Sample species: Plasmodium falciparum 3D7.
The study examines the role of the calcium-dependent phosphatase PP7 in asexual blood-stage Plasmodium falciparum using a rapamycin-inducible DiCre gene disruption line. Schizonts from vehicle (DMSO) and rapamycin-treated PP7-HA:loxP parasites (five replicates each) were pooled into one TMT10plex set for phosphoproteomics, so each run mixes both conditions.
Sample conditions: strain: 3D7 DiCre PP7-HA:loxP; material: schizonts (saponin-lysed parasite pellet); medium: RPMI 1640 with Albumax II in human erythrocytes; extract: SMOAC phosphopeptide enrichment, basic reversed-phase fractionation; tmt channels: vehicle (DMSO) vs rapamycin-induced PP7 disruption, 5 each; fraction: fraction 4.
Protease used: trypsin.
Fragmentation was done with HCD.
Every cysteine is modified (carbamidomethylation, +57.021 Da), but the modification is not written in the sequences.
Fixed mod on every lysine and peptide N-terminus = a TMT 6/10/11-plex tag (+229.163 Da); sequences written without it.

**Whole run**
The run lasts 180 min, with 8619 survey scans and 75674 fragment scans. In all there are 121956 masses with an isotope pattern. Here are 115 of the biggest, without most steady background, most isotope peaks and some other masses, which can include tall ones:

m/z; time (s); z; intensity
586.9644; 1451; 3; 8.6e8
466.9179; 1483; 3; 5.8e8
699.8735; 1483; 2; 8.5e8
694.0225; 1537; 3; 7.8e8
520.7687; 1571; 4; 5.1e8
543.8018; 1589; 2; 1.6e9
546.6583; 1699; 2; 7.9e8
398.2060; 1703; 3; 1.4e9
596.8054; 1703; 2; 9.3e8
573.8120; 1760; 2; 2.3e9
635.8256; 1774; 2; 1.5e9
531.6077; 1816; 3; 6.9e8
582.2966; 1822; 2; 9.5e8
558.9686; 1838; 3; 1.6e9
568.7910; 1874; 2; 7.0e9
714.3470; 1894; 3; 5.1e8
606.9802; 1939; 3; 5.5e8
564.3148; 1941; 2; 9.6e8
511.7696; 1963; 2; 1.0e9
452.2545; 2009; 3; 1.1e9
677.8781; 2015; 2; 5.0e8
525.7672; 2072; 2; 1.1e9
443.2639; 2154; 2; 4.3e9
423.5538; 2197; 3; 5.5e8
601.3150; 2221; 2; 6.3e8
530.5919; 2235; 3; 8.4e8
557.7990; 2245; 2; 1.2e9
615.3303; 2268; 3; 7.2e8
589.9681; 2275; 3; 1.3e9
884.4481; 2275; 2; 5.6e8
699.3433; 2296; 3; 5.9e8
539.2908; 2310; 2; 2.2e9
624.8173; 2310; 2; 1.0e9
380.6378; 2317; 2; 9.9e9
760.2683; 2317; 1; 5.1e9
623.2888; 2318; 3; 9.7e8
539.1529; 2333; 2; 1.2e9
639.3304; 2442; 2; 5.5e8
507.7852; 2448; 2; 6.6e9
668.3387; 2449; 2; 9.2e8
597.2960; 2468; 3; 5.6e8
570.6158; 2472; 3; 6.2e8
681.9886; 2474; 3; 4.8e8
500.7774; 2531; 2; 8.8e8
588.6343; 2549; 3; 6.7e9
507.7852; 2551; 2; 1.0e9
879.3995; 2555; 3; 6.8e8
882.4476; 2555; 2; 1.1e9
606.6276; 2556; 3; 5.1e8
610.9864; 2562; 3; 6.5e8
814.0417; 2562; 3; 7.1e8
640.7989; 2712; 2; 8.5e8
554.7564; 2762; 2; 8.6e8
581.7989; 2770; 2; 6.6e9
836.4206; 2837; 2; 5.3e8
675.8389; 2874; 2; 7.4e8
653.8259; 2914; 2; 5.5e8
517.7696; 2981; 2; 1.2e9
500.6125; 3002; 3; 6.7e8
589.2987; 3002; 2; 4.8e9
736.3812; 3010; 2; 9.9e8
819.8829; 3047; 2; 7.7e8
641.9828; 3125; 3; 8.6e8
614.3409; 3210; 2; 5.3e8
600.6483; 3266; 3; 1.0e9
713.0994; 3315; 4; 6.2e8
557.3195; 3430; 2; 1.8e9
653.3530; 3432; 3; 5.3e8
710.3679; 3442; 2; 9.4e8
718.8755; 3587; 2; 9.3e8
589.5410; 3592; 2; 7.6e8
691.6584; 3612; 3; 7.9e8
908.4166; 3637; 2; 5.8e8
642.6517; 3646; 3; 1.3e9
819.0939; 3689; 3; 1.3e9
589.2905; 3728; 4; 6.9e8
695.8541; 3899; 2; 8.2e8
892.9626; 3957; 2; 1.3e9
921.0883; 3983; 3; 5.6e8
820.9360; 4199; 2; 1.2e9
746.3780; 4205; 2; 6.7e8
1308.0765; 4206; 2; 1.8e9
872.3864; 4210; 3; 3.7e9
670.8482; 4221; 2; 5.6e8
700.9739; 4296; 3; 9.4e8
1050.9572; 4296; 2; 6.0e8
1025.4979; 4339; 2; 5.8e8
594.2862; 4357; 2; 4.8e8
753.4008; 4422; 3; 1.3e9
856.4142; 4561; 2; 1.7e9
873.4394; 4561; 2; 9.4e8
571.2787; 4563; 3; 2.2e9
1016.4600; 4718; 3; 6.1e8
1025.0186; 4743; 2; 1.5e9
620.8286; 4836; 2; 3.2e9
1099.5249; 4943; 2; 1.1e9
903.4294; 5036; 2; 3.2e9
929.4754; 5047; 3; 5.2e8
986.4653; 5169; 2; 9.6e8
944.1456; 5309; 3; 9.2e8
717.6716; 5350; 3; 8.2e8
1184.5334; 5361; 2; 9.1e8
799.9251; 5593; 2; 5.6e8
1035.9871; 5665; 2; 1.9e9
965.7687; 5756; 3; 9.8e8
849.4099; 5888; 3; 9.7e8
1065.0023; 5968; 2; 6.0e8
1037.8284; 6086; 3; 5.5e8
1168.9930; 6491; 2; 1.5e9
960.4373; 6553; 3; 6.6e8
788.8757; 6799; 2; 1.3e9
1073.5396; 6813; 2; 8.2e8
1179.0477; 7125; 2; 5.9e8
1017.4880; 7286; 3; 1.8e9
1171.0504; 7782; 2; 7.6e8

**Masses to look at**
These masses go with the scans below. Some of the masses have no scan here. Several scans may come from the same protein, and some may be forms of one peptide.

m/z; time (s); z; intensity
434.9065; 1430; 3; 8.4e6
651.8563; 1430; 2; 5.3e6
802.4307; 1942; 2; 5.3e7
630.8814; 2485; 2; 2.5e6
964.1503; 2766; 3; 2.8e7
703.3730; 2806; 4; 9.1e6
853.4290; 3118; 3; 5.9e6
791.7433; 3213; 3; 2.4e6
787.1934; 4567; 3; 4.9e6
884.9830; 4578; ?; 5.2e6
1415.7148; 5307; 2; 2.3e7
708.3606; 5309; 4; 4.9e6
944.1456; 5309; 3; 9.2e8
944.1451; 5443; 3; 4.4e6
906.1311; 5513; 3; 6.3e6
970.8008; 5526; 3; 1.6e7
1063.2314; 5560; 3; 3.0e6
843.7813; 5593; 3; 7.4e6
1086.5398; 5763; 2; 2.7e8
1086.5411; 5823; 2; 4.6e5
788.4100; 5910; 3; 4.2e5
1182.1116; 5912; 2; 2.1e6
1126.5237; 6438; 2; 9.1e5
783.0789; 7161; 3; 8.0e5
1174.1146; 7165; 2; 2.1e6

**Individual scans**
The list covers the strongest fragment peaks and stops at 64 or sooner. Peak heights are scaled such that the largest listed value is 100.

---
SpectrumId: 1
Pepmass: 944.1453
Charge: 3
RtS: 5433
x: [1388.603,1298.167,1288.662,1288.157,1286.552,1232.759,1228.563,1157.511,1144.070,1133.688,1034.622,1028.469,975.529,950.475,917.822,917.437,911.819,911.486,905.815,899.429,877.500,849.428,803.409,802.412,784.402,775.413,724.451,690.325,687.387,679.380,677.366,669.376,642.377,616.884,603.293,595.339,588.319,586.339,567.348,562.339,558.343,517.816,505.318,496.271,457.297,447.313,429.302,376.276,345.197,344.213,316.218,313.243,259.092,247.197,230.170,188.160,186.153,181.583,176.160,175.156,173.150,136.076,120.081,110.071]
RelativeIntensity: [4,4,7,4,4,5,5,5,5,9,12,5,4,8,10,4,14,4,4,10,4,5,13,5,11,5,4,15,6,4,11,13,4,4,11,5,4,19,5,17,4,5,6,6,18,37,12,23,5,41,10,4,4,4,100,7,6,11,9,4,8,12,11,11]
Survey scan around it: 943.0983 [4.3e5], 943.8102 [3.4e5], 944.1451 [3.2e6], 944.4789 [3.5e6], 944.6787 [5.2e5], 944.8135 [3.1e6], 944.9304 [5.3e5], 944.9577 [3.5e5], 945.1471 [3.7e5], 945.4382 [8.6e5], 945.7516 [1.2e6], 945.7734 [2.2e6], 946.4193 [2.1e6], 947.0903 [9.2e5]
Proposed peptide: NIETDDEEET[+79.9663]LVVKDDAK (0.60) or NIET[+79.9663]DDEEETLVVKDDAK (0.40)
Ions assigned for the leading candidate:
mz,ion
230.17,tag ion
259.09,internal EE
316.22,a1
344.21,b1
376.28,y1
429.30,a2
447.31,y2
457.30,b2
517.82,y5(2+)
558.34,a3
562.34,y3
567.35,y6(2+)
586.34,b3
588.32,internal KDD
616.88,y7(2+)
669.38,b4-H2O
677.37,y4
687.39,b4
784.40,b5-H2O
802.41,b5
899.43,b6-H2O
911.49,precursor-H3PO4(3+)
917.44,b6
1028.47,b7-H2O
1034.62,y5
1133.69,y6
1157.51,b8-H2O
1232.76,y7
1286.55,b9-H2O

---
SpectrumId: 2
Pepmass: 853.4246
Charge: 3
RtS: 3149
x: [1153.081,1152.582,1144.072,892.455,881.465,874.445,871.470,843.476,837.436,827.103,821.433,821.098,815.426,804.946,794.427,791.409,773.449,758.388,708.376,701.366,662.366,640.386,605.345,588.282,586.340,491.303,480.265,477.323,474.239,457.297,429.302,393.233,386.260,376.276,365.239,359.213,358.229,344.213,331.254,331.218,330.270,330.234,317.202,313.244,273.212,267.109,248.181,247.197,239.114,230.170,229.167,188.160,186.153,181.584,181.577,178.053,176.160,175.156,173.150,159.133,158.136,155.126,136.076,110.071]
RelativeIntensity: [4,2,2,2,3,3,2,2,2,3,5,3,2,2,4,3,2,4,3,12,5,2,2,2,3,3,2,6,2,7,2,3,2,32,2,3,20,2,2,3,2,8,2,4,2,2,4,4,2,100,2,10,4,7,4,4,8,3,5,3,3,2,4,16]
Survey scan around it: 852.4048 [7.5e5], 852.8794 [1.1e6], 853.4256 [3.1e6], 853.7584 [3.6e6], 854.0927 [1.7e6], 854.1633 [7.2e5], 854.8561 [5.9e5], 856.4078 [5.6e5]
Proposed peptide: QVEDGIKENDT[+79.9663]EGNDK (0.99)
Ions assigned:
mz,ion
230.17,tag ion
330.23,a1
358.23,b1
376.28,y1
429.30,a2
457.30,b2
491.30,y2
586.34,b3
605.35,y3
662.37,y4
701.37,b4
758.39,b5
791.41,y5
843.48,a6
871.47,b6
874.45,y6-H3PO4

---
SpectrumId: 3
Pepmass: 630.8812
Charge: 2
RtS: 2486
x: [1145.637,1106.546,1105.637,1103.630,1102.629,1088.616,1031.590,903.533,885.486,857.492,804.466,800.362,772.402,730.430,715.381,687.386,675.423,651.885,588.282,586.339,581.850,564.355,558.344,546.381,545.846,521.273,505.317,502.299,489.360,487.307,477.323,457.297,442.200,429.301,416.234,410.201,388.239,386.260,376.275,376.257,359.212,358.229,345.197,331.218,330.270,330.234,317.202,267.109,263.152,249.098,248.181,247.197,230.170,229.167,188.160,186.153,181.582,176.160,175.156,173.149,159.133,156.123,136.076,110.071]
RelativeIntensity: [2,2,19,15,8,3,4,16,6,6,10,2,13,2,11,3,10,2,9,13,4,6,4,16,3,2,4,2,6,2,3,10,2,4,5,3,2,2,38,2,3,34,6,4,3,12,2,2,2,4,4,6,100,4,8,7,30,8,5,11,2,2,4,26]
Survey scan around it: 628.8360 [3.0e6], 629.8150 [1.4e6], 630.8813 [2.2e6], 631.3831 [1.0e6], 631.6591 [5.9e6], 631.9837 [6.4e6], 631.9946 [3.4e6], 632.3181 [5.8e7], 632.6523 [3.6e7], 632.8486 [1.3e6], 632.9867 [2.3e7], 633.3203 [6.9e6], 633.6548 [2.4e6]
Proposed peptide: QVEEGIK (0.99)
Ions assigned:
mz,ion
230.17,tag ion
330.23,a1
358.23,b1
376.28,y1
429.30,a2
457.30,b2
489.36,y2
546.38,y3
558.34,a3
586.34,b3
675.42,y4
687.39,a4
715.38,b4
772.40,b5
804.47,y5
857.49,a6
885.49,b6
903.53,y6

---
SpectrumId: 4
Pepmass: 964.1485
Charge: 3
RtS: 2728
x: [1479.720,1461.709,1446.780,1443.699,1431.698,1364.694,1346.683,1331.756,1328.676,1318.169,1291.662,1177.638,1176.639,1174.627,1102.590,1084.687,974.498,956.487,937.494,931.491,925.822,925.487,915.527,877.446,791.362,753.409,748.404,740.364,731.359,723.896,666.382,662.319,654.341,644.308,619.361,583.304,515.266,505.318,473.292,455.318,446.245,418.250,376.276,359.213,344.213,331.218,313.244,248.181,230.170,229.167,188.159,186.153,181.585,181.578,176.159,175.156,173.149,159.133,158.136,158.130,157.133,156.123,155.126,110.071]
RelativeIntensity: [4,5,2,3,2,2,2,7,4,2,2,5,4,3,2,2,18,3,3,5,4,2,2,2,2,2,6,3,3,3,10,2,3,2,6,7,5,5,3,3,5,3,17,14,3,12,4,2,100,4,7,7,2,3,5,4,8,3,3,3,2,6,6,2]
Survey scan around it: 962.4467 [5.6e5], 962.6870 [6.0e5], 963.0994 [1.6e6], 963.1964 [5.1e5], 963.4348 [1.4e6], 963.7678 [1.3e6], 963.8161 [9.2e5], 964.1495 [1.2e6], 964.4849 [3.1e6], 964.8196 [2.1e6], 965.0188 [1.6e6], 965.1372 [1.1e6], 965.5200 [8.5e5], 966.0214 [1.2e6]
Proposed peptide: ESSEET[+79.9663]KDDKPEENEK (0.98)
Ions assigned:
mz,ion
230.17,tag ion
331.22,a1
359.21,b1
376.28,y1
418.25,a2
446.25,b2
505.32,y2
515.27,b3-H2O
619.36,y3
644.31,b4-H2O
662.32,b4
666.38,y7(2+)
723.90,y8(2+)
731.36,b9-H3PO4(2+)
748.40,y4
791.36,b5
877.45,y5
931.49,precursor-H3PO4(3+)
956.49,y6-H2O
974.50,y6
1331.76,y7
1346.68,b8-H3PO4
1446.78,y8
1461.71,b9-H3PO4

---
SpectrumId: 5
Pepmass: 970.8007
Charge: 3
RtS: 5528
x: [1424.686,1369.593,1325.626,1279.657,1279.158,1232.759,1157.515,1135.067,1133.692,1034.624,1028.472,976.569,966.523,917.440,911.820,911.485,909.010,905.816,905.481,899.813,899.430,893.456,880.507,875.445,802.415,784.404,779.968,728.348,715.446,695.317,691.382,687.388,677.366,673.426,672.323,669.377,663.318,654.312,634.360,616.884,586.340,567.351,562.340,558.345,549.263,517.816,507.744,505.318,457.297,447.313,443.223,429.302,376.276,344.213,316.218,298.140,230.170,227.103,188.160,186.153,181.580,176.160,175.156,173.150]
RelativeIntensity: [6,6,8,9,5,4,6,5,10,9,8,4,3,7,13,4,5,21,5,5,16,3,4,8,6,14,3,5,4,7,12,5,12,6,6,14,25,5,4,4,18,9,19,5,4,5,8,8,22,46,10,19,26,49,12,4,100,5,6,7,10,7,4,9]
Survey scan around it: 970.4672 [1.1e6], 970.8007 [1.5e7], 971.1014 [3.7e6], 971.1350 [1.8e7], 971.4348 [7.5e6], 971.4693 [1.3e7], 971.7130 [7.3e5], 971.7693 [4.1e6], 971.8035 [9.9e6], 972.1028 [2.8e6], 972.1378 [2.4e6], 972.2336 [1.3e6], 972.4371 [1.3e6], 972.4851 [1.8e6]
Proposed peptide: NIET[+79.9663]DDEEET[+79.9663]LVVKDDAK (0.99)
Ions assigned:
mz,ion
230.17,tag ion
316.22,a1
344.21,b1
376.28,y1
429.30,a2
447.31,y2
457.30,b2
517.82,y5(2+)
558.35,a3
562.34,y3
567.35,y6(2+)
586.34,b3
616.88,y7(2+)
669.38,b4-H3PO4
673.43,y8(2+)
677.37,y4
687.39,internal VKDD
784.40,b5-H3PO4
899.43,b6-H3PO4
1028.47,b7-H3PO4
1034.62,y5
1133.69,y6
1157.52,b8-H3PO4
1232.76,y7

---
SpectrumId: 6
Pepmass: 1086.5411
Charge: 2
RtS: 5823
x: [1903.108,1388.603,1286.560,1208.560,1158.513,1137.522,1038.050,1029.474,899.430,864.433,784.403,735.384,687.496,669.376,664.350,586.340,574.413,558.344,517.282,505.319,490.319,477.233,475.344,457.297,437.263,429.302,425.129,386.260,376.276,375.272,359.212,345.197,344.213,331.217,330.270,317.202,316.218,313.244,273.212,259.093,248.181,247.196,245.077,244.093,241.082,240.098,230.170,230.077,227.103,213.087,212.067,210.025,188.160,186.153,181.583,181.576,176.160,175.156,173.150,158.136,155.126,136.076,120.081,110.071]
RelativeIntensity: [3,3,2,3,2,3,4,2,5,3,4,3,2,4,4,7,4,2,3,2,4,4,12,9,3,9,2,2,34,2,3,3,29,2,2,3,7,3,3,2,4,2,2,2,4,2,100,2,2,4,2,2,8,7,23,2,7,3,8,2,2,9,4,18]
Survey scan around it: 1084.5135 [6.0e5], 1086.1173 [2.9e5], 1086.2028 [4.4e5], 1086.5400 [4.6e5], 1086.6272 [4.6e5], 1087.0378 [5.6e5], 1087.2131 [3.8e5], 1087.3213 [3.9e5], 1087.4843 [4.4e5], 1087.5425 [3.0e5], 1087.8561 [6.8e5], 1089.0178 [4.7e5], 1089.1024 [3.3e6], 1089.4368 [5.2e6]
Against scan 5, the neutral mass is about 738.31 Da lighter. The peaks in common include that scan's b1, b2, b3 and y1.
Proposed peptide: NIET[+79.9663]DDEEETLVVK (0.98)
Ions assigned:
mz,ion
230.17,tag ion
316.22,a1
344.21,b1
376.28,y1
429.30,a2
457.30,b2
475.34,y2
558.34,a3
574.41,y3
586.34,b3
669.38,b4-H3PO4
687.50,y4
784.40,b5-H3PO4
899.43,b6-H3PO4
1286.56,b9-H3PO4

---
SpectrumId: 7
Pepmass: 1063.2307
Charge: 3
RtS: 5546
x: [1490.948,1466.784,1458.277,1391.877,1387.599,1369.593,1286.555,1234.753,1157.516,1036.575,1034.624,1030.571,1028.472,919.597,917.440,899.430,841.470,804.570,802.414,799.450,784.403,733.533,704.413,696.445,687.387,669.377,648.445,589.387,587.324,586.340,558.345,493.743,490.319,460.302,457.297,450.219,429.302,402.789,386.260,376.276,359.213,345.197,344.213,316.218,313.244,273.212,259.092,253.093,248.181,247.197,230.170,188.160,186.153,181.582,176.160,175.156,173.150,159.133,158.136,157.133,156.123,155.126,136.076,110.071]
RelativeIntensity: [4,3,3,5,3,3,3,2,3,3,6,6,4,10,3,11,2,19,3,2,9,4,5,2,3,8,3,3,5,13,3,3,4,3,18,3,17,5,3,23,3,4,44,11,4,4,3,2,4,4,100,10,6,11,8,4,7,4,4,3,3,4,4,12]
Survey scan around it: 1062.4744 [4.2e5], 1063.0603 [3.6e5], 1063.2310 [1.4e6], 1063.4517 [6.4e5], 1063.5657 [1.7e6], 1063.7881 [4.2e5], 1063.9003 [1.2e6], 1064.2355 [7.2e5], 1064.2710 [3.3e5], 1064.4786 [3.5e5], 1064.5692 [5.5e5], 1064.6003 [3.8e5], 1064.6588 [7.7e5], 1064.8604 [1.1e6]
Against scan 5, the neutral mass is about 277.29 Da heavier. Recurring here: scan 5's b1, b2, b3 and y1.
Proposed peptide: NIET[+79.9663]DDEEETLVVKDDAKK (0.55) or NIETDDEEET[+79.9663]LVVKDDAKK (0.45)
Ions assigned for the leading candidate:
mz,ion
230.17,tag ion
259.09,internal EE
316.22,a1
344.21,b1
376.28,y1
402.79,y3(2+)
429.30,a2
457.30,b2
460.30,y4(2+)
558.35,a3
586.34,b3
669.38,b4-H3PO4
687.39,internal VKDD
696.45,y6(2+)
733.53,y2
784.40,b5-H3PO4
804.57,y3
899.43,b6-H3PO4
919.60,y4
1028.47,b7-H3PO4
1030.57,precursor-H3PO4(3+)
1034.62,y5
1157.52,b8-H3PO4
1286.56,b9-H3PO4
1387.60,b10-H3PO4
1391.88,y6
1490.95,y7

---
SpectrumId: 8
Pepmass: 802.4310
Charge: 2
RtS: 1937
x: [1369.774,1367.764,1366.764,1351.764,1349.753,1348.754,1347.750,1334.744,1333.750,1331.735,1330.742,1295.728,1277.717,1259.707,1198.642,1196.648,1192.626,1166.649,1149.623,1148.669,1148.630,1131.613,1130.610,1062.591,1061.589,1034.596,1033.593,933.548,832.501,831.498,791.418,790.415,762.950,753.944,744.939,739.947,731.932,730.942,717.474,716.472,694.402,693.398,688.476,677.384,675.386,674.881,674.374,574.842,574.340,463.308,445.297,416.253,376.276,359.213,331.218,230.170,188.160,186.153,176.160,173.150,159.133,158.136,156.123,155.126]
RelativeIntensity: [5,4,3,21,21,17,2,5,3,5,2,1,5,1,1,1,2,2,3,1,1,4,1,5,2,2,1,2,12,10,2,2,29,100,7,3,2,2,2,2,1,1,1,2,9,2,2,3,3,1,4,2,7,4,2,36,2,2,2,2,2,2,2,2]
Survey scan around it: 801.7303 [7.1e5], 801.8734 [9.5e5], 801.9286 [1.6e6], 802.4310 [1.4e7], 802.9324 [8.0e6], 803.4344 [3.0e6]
Proposed peptide: EKDTES[+79.9663]K (0.80) or EKDT[+79.9663]ESK (0.10)
Ions assigned for the leading candidate:
mz,ion
230.17,tag ion
331.22,a1
359.21,b1
376.28,y1
445.30,y2-H3PO4
574.34,y3-H3PO4
675.39,y4-H3PO4
688.48,a2
716.47,b2
790.42,y5-H3PO4
831.50,b3
1033.59,a5
1061.59,b5
1130.61,b6-H3PO4

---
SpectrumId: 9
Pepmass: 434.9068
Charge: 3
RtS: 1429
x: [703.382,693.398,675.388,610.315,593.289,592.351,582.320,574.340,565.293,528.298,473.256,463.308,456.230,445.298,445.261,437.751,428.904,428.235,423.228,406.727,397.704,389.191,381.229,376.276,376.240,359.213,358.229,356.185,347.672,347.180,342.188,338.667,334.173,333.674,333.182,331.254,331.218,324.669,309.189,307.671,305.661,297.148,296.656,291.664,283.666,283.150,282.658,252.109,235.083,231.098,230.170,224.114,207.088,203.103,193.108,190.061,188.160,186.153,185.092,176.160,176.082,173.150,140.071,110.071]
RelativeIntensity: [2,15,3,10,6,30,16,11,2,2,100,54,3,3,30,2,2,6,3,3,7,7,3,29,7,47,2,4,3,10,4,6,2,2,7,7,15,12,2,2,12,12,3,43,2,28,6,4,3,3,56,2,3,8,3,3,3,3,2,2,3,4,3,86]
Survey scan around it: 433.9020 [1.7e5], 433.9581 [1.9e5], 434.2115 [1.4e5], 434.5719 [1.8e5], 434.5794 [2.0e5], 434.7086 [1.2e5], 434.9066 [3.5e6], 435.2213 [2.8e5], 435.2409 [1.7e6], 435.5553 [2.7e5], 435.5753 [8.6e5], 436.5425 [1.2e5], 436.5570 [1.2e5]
Proposed peptide: ENHTESK (0.99)
Ions assigned:
mz,ion
110.07,imm(H)
203.10,internal TE-CO
224.11,internal NH-CO
230.17,tag ion
231.10,internal TE
252.11,internal NH
296.66,b3-H2O(2+)
297.15,b3-NH3(2+)
305.66,b3(2+)
331.22,a1
347.18,b4-H2O(2+)
347.67,b4-NH3(2+)
356.19,b4(2+)
359.21,b1
376.28,y1
406.73,y5-H2O(2+)
428.90,precursor-H2O(3+)
445.26,a2
445.30,y2-H2O
456.23,b2-NH3
463.31,y2
473.26,b2
574.34,y3-H2O
582.32,a3
592.35,y3
593.29,b3-NH3
610.32,b3
675.39,y4-H2O
693.40,y4

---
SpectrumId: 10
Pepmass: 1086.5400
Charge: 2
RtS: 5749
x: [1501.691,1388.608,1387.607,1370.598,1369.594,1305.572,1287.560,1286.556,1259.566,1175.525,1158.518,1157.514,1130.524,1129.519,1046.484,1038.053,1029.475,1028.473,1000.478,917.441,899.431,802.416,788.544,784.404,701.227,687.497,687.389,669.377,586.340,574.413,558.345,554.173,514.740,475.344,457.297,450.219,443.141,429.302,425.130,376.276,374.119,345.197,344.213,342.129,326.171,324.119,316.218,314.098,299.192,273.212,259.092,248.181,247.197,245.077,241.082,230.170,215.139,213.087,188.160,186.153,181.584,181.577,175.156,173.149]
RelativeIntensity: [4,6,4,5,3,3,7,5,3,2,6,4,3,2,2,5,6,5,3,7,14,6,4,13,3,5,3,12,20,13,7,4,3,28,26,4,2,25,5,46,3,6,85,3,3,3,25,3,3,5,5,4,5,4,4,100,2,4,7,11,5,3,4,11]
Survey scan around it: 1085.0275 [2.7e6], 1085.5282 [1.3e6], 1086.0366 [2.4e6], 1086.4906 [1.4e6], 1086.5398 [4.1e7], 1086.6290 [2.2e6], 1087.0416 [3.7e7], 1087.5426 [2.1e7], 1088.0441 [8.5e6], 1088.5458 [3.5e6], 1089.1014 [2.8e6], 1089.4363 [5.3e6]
Same precursor as scan 6. A modification may sit on another residue here, which would move the fragments between the two sites. Shared peaks include that scan's b1, b2, b3, y1, y2, y3 and y4.
Proposed peptide: NIETDDEEET[+79.9663]LVVK (0.80) or NIET[+79.9663]DDEEETLVVK (0.20)
Ions assigned for the leading candidate:
mz,ion
230.17,tag ion
241.08,internal EE-H2O
245.08,internal DE
259.09,internal EE
316.22,a1
344.21,b1
374.12,internal DEE
376.28,y1
429.30,a2
457.30,b2
475.34,y2
558.35,a3
574.41,y3
586.34,b3
669.38,b4-H2O
687.39,b4
687.50,y4
784.40,b5-H2O
802.42,b5
899.43,b6-H2O
917.44,b6
1028.47,b7-H2O
1029.48,b7-H2O iso1
1046.48,b7
1157.51,b8-H2O
1175.53,b8
1286.56,b9-H2O
1287.56,b9-H2O iso1
1387.61,b10-H3PO4
1388.61,b10-H3PO4 iso1

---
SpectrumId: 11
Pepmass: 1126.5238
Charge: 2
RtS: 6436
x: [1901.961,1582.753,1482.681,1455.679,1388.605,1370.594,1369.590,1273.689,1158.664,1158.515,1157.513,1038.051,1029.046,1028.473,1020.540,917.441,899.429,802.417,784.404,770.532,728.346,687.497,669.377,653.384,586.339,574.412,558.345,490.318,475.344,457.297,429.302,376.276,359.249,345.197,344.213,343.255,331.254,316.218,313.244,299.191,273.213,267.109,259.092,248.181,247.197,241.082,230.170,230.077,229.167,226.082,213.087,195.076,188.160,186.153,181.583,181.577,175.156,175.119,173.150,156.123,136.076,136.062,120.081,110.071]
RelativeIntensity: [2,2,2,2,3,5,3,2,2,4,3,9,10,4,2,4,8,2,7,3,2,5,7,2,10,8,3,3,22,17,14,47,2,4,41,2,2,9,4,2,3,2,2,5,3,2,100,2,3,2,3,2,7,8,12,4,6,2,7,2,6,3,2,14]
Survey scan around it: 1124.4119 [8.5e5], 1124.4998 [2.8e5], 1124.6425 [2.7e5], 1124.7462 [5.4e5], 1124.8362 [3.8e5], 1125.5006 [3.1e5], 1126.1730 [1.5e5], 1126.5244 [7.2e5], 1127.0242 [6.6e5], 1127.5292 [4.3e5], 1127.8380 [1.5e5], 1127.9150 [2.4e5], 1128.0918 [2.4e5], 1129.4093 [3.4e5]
Against scan 6, the neutral mass is about 79.97 Da heavier. The peaks in common include scan 6's b1, b2, b3, y1, y2, y3 and y4.
Proposed peptide: NIET[+79.9663]DDEEET[+79.9663]LVVK (0.99)
Ions assigned:
mz,ion
230.17,tag ion
241.08,internal EE-H2O
259.09,internal EE
316.22,a1
344.21,b1
359.25,y1-NH3
376.28,y1
429.30,a2
457.30,b2
475.34,y2
558.35,a3
574.41,y3
586.34,b3
669.38,b4-H3PO4
687.50,y4
770.53,y5-H3PO4
784.40,b5-H3PO4
899.43,b6-H3PO4
1028.47,b7-H3PO4
1157.51,b8-H3PO4

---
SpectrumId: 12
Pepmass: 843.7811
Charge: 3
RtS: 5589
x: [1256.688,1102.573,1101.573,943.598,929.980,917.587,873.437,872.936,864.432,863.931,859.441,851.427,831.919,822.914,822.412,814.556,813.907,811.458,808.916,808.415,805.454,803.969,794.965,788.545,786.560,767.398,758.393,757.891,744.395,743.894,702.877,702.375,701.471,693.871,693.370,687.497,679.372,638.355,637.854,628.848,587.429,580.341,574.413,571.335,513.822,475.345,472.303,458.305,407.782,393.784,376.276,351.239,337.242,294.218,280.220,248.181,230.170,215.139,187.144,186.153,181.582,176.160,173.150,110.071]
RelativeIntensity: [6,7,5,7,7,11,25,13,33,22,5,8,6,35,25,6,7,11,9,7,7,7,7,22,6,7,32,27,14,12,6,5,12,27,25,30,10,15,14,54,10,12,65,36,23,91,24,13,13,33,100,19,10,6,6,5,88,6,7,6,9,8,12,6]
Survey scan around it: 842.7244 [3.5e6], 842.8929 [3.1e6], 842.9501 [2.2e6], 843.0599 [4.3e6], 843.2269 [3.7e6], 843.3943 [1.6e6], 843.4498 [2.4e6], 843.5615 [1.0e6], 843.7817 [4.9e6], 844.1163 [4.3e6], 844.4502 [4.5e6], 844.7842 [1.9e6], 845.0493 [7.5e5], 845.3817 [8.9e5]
Against scan 11, the neutral mass is about 277.29 Da heavier. The peaks in common include scan 11's y1, y2, y3 and y4.
Proposed peptide: KNIET[+79.9663]DDEEETLVVK (0.99)
Ions assigned:
mz,ion
187.14,internal TL-CO
215.14,internal TL
230.17,tag ion
294.22,b1(2+)
351.24,b2(2+)
376.28,y1
407.78,b3(2+)
472.30,b4(2+)
475.35,y2
513.82,b5-H3PO4(2+)
571.34,b6-H3PO4(2+)
574.41,y3
587.43,b1
628.85,b7-H3PO4(2+)
687.50,y4
693.37,b8-H3PO4(2+)
693.87,b8-H3PO4(2+) iso1
701.47,b2
757.89,b9-H3PO4(2+)
758.39,b9-H3PO4(2+) iso1
786.56,a3
788.55,y5
814.56,b3
822.41,b10-H3PO4(2+)
822.91,b10-H3PO4(2+) iso1
872.94,b11-H3PO4(2+)
873.44,b11-H3PO4(2+) iso1
917.59,y6
943.60,b4
1256.69,b7-H3PO4

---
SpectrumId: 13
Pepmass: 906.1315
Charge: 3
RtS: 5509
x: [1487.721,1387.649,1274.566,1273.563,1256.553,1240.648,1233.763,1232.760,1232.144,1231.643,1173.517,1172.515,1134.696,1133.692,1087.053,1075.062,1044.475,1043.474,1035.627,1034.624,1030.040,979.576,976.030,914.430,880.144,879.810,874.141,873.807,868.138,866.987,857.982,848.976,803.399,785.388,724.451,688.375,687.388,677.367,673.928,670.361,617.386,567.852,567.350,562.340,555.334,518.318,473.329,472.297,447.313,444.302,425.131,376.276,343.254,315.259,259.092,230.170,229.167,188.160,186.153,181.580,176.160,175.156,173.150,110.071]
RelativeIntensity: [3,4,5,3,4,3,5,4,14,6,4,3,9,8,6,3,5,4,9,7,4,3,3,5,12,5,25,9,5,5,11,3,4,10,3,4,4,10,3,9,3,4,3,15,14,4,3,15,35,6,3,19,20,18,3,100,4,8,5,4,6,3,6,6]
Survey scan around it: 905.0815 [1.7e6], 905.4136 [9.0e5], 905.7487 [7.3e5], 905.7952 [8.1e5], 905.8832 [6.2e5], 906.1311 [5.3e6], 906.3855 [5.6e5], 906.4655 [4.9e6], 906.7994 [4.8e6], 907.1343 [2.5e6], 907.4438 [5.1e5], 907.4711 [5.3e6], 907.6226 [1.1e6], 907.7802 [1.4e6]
Relative to scan 5, this peptide measures about 194.01 Da lighter. Recurring here: scan 5's y1, y2, y3, y4, y5, y6, y6(2+) and y7.
Proposed peptide: IET[+79.9663]DDEEETLVVKDDAK (0.95)
Ions assigned:
mz,ion
230.17,tag ion
315.26,a1
343.25,b1
376.28,y1
444.30,a2
447.31,y2
472.30,b2
555.33,b3-H3PO4
562.34,y3
567.35,y6(2+)
567.85,y6(2+) iso1
670.36,b4-H3PO4
677.37,y4
687.39,internal VKDD
785.39,b5-H3PO4
914.43,b6-H3PO4
1034.62,y5
1035.63,y5 iso1
1043.47,b7-H3PO4
1044.48,b7-H3PO4 iso1
1133.69,y6
1134.70,y6 iso1
1172.52,b8-H3PO4
1173.52,b8-H3PO4 iso1
1232.76,y7
1233.76,y7 iso1
1273.56,b9-H3PO4
1274.57,b9-H3PO4 iso1

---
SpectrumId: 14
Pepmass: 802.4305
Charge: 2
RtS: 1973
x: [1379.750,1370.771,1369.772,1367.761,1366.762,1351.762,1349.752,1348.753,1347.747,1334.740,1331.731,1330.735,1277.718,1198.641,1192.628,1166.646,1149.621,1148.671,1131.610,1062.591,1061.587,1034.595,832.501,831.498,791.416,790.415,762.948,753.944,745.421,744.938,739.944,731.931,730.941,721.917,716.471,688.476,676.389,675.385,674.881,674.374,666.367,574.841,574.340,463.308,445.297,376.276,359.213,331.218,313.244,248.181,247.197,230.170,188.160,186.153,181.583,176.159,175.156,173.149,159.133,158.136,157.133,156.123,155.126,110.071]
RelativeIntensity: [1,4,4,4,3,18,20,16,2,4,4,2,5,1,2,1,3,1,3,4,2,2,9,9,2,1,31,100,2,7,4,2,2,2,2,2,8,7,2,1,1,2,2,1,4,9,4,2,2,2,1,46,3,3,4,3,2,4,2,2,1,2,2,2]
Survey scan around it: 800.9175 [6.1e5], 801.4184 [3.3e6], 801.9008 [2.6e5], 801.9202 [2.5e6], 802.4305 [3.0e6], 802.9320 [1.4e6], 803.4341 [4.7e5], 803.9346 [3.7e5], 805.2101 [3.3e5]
Proposed peptide: EKDTES[+79.9663]K (0.70) or EKDT[+79.9663]ESK (0.20)
Ions assigned for the leading candidate:
mz,ion
230.17,tag ion
331.22,a1
359.21,b1
376.28,y1
445.30,y2-H3PO4
574.34,y3-H3PO4
675.39,y4-H3PO4
688.48,a2
716.47,b2
790.42,y5-H3PO4
831.50,b3
832.50,b3 iso1
1061.59,b5

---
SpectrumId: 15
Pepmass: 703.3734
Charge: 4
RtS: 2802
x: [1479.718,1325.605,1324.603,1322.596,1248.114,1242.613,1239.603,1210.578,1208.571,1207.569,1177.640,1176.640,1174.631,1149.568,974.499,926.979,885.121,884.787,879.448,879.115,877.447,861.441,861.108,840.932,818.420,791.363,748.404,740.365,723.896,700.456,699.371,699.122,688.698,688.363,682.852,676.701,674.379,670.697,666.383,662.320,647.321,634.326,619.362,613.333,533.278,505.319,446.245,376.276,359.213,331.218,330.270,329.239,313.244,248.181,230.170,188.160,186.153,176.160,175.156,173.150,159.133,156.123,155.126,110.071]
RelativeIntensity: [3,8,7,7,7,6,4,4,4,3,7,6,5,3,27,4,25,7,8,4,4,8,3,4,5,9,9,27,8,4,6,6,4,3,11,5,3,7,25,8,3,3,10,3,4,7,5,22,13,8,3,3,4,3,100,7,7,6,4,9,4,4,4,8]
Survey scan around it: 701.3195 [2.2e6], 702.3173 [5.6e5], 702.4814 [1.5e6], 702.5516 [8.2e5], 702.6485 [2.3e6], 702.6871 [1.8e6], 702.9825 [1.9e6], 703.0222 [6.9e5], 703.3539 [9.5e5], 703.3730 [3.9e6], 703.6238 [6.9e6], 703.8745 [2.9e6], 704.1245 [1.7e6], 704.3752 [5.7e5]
Against scan 4, the neutral mass is about 79.96 Da lighter. Shared peaks include that scan's y1, y2, y3, y4, y5, y6, y7(2+) and y8(2+).
Proposed peptide: ESSEETKDDKPEENEK (0.99)
Ions assigned:
mz,ion
230.17,tag ion
331.22,a1
359.21,b1
376.28,y1
446.25,b2
505.32,y2
533.28,b3
619.36,y3
634.33,a4
662.32,b4
666.38,y7(2+)
682.85,b8(2+)
688.36,b12(3+)
688.70,b12(3+) iso1
699.12,precursor-NH3(4+)
699.37,precursor-NH3(4+) iso1
723.90,y8(2+)
740.37,b9(2+)
748.40,y4
791.36,b5
877.45,y5
974.50,y6
1479.72,b9

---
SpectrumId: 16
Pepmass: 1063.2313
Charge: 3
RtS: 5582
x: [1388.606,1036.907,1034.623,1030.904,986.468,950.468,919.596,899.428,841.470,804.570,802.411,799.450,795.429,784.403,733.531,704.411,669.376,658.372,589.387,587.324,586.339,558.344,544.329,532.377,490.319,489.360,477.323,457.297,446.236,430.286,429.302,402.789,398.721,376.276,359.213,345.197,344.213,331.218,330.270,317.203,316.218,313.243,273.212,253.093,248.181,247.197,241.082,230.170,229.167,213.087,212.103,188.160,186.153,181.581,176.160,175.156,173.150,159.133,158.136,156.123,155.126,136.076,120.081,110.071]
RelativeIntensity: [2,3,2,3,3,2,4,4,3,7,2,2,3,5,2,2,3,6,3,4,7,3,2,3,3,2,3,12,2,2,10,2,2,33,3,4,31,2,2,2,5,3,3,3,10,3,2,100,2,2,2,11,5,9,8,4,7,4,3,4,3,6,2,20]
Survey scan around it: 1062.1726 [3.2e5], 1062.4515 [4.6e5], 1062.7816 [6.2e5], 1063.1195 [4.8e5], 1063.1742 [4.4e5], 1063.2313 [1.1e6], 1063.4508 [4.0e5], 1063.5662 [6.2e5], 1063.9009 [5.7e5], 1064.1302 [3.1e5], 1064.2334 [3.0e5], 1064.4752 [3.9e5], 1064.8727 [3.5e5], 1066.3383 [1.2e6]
Compared with scan 5, the neutral mass is about 277.29 Da heavier. Recurring here: that scan's b1, b2, b3 and y1.
Proposed peptide: NIET[+79.9663]DDEEETLVVKDDAKK (0.50) or NIETDDEEET[+79.9663]LVVKDDAKK (0.45)
Ions assigned for the leading candidate:
mz,ion
230.17,tag ion
316.22,a1
344.21,b1
376.28,y1
402.79,y3(2+)
429.30,a2
457.30,b2
544.33,internal DAK
558.34,a3
586.34,b3
669.38,b4-H3PO4
733.53,y2
784.40,b5-H3PO4
804.57,y3
899.43,b6-H3PO4
919.60,y4
1034.62,y5

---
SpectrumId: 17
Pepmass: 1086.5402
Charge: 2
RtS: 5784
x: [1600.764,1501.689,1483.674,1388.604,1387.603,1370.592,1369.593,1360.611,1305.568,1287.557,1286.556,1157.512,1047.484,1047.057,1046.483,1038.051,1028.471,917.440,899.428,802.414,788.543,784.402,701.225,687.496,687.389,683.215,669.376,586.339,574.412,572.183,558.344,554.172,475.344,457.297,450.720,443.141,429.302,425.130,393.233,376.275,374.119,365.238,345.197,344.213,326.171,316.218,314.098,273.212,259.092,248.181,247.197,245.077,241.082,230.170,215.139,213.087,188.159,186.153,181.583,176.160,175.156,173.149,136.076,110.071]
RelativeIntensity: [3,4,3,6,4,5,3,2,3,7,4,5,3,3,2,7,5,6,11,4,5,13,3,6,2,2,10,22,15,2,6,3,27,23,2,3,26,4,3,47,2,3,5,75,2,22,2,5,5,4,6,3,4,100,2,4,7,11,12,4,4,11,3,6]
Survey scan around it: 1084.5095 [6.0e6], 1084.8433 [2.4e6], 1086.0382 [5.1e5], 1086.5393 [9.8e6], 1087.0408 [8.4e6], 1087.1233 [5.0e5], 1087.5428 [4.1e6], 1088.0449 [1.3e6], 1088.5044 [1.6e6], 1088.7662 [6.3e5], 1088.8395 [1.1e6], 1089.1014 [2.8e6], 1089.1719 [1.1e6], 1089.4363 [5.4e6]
The same precursor as scan 6. Recurring here: that scan's b1, b2, b3, y1, y2, y3 and y4.
Proposed peptide: NIET[+79.9663]DDEEETLVVK (0.55) or NIETDDEEET[+79.9663]LVVK (0.45)
Ions assigned for the leading candidate:
mz,ion
215.14,internal TL
230.17,tag ion
241.08,internal EE-H2O
245.08,internal DE
259.09,internal EE
316.22,a1
344.21,b1
374.12,internal DEE
376.28,y1
429.30,a2
457.30,b2
475.34,y2
558.34,a3
574.41,y3
586.34,b3
669.38,b4-H3PO4
687.50,y4
784.40,b5-H3PO4
788.54,y5
899.43,b6-H3PO4
1028.47,b7-H3PO4
1157.51,b8-H3PO4
1286.56,b9-H3PO4
1387.60,b10-H3PO4
1388.60,b10-H3PO4 iso1

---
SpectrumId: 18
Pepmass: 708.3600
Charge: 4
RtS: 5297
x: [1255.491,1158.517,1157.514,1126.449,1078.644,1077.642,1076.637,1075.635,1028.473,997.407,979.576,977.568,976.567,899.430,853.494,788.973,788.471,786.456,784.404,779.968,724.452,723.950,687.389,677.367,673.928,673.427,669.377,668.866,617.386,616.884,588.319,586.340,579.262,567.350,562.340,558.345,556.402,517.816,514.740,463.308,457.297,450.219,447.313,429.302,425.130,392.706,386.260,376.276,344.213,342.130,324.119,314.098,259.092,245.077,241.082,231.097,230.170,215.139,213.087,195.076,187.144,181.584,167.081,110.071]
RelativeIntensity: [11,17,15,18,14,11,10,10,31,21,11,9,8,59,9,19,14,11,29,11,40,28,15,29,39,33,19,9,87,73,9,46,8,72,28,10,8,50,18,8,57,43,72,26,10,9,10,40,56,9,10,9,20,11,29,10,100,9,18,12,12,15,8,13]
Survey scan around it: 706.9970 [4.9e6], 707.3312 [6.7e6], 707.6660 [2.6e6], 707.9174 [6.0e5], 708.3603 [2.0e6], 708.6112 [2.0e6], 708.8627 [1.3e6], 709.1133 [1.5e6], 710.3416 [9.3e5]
Against scan 5, the neutral mass is about 79.97 Da lighter. Shared peaks include that scan's y1, y2, y3, y4, y5(2+), y6(2+), y7(2+) and y8(2+).
Proposed peptide: NIET[+79.9663]DDEEETLVVKDDAK (0.99)
Ions assigned:
mz,ion
187.14,internal TL-CO
213.09,internal ET-H2O
215.14,internal TL
230.17,tag ion
231.10,internal ET
241.08,internal EE-H2O
245.08,internal DE
259.09,internal EE
344.21,b1
376.28,y1
429.30,a2
447.31,y2
457.30,b2
517.82,y5(2+)
556.40,internal VVK
558.35,a3
562.34,y3
567.35,y6(2+)
586.34,b3
588.32,internal KDD
616.88,y7(2+)
617.39,y7(2+) iso1
669.38,b4-H3PO4
673.43,y8(2+)
673.93,y8(2+) iso1
677.37,y4
687.39,internal VKDD
723.95,y9(2+)
724.45,y9(2+) iso1
784.40,b5-H3PO4
788.47,y10(2+)
788.97,y10(2+) iso1
899.43,b6-H3PO4
997.41,b6
1028.47,b7-H3PO4
1126.45,b7
1157.51,b8-H3PO4
1158.52,b8-H3PO4 iso1
1255.49,b8

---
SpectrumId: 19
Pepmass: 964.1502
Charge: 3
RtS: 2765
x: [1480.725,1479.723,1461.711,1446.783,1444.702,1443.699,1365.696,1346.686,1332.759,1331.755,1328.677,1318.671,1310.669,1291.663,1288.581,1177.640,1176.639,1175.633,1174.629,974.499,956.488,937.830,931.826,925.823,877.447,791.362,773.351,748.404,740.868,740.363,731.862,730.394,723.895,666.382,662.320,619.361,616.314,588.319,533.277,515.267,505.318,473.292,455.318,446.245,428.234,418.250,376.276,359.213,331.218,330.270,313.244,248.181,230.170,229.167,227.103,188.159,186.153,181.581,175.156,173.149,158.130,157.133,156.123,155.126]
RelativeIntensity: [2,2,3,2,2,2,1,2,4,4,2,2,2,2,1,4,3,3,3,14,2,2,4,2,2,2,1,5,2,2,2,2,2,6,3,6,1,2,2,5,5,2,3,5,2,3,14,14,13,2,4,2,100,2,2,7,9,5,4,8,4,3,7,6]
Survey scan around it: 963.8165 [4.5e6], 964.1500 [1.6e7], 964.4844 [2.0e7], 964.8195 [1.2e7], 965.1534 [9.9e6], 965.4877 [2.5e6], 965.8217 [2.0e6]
Same precursor as scan 4. The peaks in common include scan 4's y3, y4, y5, y6, y7, y7(2+), y8 and y8(2+).
Proposed peptide: ESSEET[+79.9663]KDDKPEENEK (0.99)
Ions assigned:
mz,ion
230.17,tag ion
331.22,a1
359.21,b1
376.28,y1
418.25,a2
428.23,b2-H2O
446.25,b2
505.32,y2
515.27,b3-H2O
533.28,b3
588.32,internal KDD
619.36,y3
662.32,b4
666.38,y7(2+)
723.90,y8(2+)
730.39,y4-H2O
748.40,y4
773.35,b5-H2O
791.36,b5
877.45,y5
956.49,y6-H2O
974.50,y6
1331.76,y7
1332.76,y7 iso1
1346.69,b8-H3PO4
1446.78,y8
1461.71,b9-H3PO4

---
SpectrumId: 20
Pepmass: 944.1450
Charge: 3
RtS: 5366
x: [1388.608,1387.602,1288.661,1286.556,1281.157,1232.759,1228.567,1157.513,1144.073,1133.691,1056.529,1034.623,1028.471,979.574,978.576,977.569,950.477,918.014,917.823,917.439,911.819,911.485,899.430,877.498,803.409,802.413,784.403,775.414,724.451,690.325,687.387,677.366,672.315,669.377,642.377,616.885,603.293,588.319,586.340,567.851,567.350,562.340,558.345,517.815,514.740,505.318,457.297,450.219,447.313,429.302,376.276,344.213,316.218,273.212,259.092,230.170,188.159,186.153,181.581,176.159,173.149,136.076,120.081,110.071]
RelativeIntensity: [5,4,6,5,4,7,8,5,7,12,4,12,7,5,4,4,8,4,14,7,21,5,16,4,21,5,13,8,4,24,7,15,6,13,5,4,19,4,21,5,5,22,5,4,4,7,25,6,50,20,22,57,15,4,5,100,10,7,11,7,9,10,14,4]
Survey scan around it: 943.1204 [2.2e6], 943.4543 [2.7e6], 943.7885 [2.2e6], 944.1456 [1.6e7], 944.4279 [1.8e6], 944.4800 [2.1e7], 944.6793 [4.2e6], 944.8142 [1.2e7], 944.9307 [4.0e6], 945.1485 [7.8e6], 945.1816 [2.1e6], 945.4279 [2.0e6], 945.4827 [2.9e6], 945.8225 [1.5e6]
Same neutral mass as scan 18, at another charge. Recurring here: that scan's b3, y1, y2, y3, y4, y5(2+), y6(2+) and y7(2+).
Proposed peptide: NIET[+79.9663]DDEEETLVVKDDAK (0.90) or NIETDDEEET[+79.9663]LVVKDDAK (0.10)
Ions assigned for the leading candidate:
mz,ion
230.17,tag ion
259.09,internal EE
316.22,a1
344.21,b1
376.28,y1
429.30,a2
447.31,y2
457.30,b2
517.82,y5(2+)
558.35,a3
562.34,y3
567.35,y6(2+)
567.85,y6(2+) iso1
586.34,b3
588.32,internal KDD
616.89,y7(2+)
669.38,b4-H3PO4
677.37,y4
687.39,internal VKDD
784.40,b5-H3PO4
899.43,b6-H3PO4
911.49,precursor-H3PO4(3+)
1028.47,b7-H3PO4
1034.62,y5
1133.69,y6
1157.51,b8-H3PO4
1232.76,y7
1286.56,b9-H3PO4
1387.60,b10-H3PO4
1388.61,b10-H3PO4 iso1

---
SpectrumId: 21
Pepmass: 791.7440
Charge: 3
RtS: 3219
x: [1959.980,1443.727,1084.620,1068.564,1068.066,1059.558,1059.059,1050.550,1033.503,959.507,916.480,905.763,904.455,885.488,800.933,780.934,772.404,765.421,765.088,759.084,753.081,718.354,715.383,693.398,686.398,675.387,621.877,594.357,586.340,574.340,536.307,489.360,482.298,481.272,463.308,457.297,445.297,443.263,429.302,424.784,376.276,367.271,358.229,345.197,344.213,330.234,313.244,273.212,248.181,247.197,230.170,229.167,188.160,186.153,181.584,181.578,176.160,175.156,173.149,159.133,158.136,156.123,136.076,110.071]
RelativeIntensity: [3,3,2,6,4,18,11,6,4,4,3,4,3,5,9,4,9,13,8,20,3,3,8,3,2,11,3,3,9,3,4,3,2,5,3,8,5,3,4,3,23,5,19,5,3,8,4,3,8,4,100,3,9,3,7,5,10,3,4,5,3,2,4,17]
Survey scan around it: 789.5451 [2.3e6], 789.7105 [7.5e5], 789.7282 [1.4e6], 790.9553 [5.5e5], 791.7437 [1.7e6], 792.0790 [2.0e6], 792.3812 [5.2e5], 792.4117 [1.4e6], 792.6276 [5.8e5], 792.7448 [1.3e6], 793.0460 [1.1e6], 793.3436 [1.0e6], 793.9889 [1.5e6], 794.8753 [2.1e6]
Relative to scan 3, the neutral mass is about 1112.46 Da heavier. Shared peaks include scan 3's b1, b2, b3, b4, b5, b6 and y1.
Proposed peptide: QVEEGIKENDT[+79.9663]ESK (0.55) or QVEEGIKENDTES[+79.9663]K (0.40)
Ions assigned for the leading candidate:
mz,ion
230.17,tag ion
330.23,a1
358.23,b1
376.28,y1
429.30,a2
445.30,y2-H2O
457.30,b2
463.31,y2
574.34,y3-H2O
586.34,b3
621.88,b7(2+)
675.39,y4-H3PO4
686.40,b8(2+)
715.38,b4
759.08,precursor-H3PO4(3+)
772.40,b5
780.93,y10-H3PO4(2+)
800.93,b10(2+)
885.49,b6
904.46,y6-H3PO4
959.51,y13-H3PO4(2+)
1033.50,y7-H3PO4

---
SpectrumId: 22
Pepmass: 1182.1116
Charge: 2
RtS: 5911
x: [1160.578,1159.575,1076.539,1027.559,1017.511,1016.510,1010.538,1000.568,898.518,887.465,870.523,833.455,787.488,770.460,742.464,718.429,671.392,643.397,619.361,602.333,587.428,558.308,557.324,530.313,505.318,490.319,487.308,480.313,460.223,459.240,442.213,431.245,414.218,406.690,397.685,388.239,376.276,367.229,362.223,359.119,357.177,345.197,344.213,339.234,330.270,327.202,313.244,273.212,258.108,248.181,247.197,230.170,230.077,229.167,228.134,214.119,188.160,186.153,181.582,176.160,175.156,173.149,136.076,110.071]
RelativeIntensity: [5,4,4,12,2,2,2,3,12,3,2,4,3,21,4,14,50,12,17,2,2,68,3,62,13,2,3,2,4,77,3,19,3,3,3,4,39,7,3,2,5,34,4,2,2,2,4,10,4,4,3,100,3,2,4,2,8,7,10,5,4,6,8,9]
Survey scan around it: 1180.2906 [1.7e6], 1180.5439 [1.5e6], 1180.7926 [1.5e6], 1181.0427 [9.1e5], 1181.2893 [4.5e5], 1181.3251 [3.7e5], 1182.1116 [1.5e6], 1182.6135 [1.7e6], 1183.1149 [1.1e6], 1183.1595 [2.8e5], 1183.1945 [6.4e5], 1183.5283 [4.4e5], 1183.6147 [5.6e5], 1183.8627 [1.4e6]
Proposed peptide: DNVIVQEIM[+15.9949]NEDVNEK (0.99)
Ions assigned:
mz,ion
214.12,internal NV
228.13,internal VQ
230.17,tag ion
258.11,internal QE
327.20,internal NVI
345.20,b1
357.18,internal VQE
359.12,internal NED
376.28,y1
431.25,a2
442.21,b2-NH3
459.24,b2
487.31,y2-H2O
505.32,y2
530.31,a3
558.31,b3
602.33,y3-NH3
619.36,y3
643.40,a4
671.39,b4
718.43,y4
742.46,a5
770.46,b5
833.46,y5
870.52,a6
898.52,b6
1010.54,b7-NH3
1027.56,b7
1076.54,y7
1159.58,y8-CH4SO
1160.58,y8-CH4SO iso1

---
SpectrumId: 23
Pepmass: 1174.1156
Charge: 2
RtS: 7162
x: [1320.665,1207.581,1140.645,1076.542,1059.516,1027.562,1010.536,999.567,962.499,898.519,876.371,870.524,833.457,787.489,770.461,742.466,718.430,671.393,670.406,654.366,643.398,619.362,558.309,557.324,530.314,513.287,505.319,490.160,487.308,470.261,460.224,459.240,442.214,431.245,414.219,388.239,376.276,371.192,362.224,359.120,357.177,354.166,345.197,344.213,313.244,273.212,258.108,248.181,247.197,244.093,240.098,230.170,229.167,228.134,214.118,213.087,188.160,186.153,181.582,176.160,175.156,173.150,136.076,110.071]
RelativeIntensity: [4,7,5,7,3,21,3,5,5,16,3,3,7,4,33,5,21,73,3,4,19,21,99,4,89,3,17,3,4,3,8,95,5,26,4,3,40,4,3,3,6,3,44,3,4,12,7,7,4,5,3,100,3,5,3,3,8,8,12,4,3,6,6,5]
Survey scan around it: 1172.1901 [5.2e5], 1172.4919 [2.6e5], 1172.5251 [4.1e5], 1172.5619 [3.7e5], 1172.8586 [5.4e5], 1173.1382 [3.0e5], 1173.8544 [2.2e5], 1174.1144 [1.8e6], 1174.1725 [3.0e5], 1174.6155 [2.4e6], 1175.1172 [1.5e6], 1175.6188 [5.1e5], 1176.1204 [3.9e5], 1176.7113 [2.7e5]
Compared with scan 22, the neutral mass is about 15.99 Da lighter. Recurring here: that scan's b6, b7, y1, y2, y3, y4, y5 and y7.
Proposed peptide: DNVIVQEIMNEDVNEK (0.99)
Ions assigned:
mz,ion
214.12,internal NV
228.13,internal VQ
230.17,tag ion
240.10,internal QE-H2O
244.09,internal NE
258.11,internal QE
345.20,b1
357.18,internal VQE
359.12,internal NED
371.19,internal QEI
376.28,y1
431.25,a2
442.21,b2-NH3
459.24,b2
470.26,internal IVQE
487.31,y2-H2O
490.16,internal MNED
505.32,y2
530.31,a3
558.31,b3
619.36,y3
643.40,a4
654.37,b4-NH3
671.39,b4
718.43,y4
742.47,a5
770.46,b5
833.46,y5
870.52,a6
898.52,b6
962.50,y6
999.57,a7
1010.54,b7-NH3
1027.56,b7
1059.52,y7-NH3
1076.54,y7
1140.65,b8
1207.58,y8
1320.67,y9

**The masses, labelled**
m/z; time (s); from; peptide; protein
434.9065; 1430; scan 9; ENHTESK; Mature parasite-infected erythrocyte surface antigen (Q8I492)
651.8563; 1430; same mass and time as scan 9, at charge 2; ENHTESK; Mature parasite-infected erythrocyte surface antigen (Q8I492)
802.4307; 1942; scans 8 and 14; EKDTES[+79.9663]K (site uncertain); Mature parasite-infected erythrocyte surface antigen (Q8I492)
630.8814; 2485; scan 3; QVEEGIK; Mature parasite-infected erythrocyte surface antigen (Q8I492)
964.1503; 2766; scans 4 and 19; ESSEET[+79.9663]KDDKPEENEK; Mature parasite-infected erythrocyte surface antigen (Q8I492)
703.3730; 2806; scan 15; ESSEETKDDKPEENEK; Mature parasite-infected erythrocyte surface antigen (Q8I492)
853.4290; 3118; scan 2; QVEDGIKENDT[+79.9663]EGNDK; Mature parasite-infected erythrocyte surface antigen (Q8I492)
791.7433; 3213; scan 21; QVEEGIKENDT[+79.9663]ESK (site uncertain); Mature parasite-infected erythrocyte surface antigen (Q8I492)
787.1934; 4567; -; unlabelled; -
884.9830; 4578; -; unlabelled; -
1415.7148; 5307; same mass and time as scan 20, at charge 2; NIET[+79.9663]DDEEETLVVKDDAK (site uncertain); Mature parasite-infected erythrocyte surface antigen (Q8I492)
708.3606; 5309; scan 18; NIET[+79.9663]DDEEETLVVKDDAK; Mature parasite-infected erythrocyte surface antigen (Q8I492)
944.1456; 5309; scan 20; NIET[+79.9663]DDEEETLVVKDDAK (site uncertain); Mature parasite-infected erythrocyte surface antigen (Q8I492)
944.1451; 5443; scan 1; NIETDDEEET[+79.9663]LVVKDDAK (site uncertain); Mature parasite-infected erythrocyte surface antigen (Q8I492)
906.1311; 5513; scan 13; IET[+79.9663]DDEEETLVVKDDAK; Mature parasite-infected erythrocyte surface antigen (Q8I492)
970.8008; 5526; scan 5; NIET[+79.9663]DDEEET[+79.9663]LVVKDDAK; Mature parasite-infected erythrocyte surface antigen (Q8I492)
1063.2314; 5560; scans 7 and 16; NIET[+79.9663]DDEEETLVVKDDAKK (site uncertain); Mature parasite-infected erythrocyte surface antigen (Q8I492)
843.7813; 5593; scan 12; KNIET[+79.9663]DDEEETLVVK; Mature parasite-infected erythrocyte surface antigen (Q8I492)
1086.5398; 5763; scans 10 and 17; NIETDDEEET[+79.9663]LVVK (site uncertain); Mature parasite-infected erythrocyte surface antigen (Q8I492)
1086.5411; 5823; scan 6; NIET[+79.9663]DDEEETLVVK; Mature parasite-infected erythrocyte surface antigen (Q8I492)
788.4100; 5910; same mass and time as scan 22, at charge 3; DNVIVQEIM[+15.9949]NEDVNEK; Mature parasite-infected erythrocyte surface antigen (Q8I492)
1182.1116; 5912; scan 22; DNVIVQEIM[+15.9949]NEDVNEK; Mature parasite-infected erythrocyte surface antigen (Q8I492)
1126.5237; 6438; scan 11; NIET[+79.9663]DDEEET[+79.9663]LVVK; Mature parasite-infected erythrocyte surface antigen (Q8I492)
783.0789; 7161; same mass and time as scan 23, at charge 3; DNVIVQEIMNEDVNEK; Mature parasite-infected erythrocyte surface antigen (Q8I492)
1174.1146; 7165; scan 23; DNVIVQEIMNEDVNEK; Mature parasite-infected erythrocyte surface antigen (Q8I492)

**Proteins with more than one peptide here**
- Scans 1, 2, 3, 4, 5, 6, 7, 8, 9, 10, 11, 12, 13, 14, 15, 16, 17, 18, 19, 20, 21, 22 and 23: 12 peptides of Mature parasite-infected erythrocyte surface antigen (PF3D7_0500800, Q8I492). These scans cover residues 402-417, 444-463, 602-617, 635-641, 668-681, 791-797, 963-969 and 1025-1040 of its 1434 residues.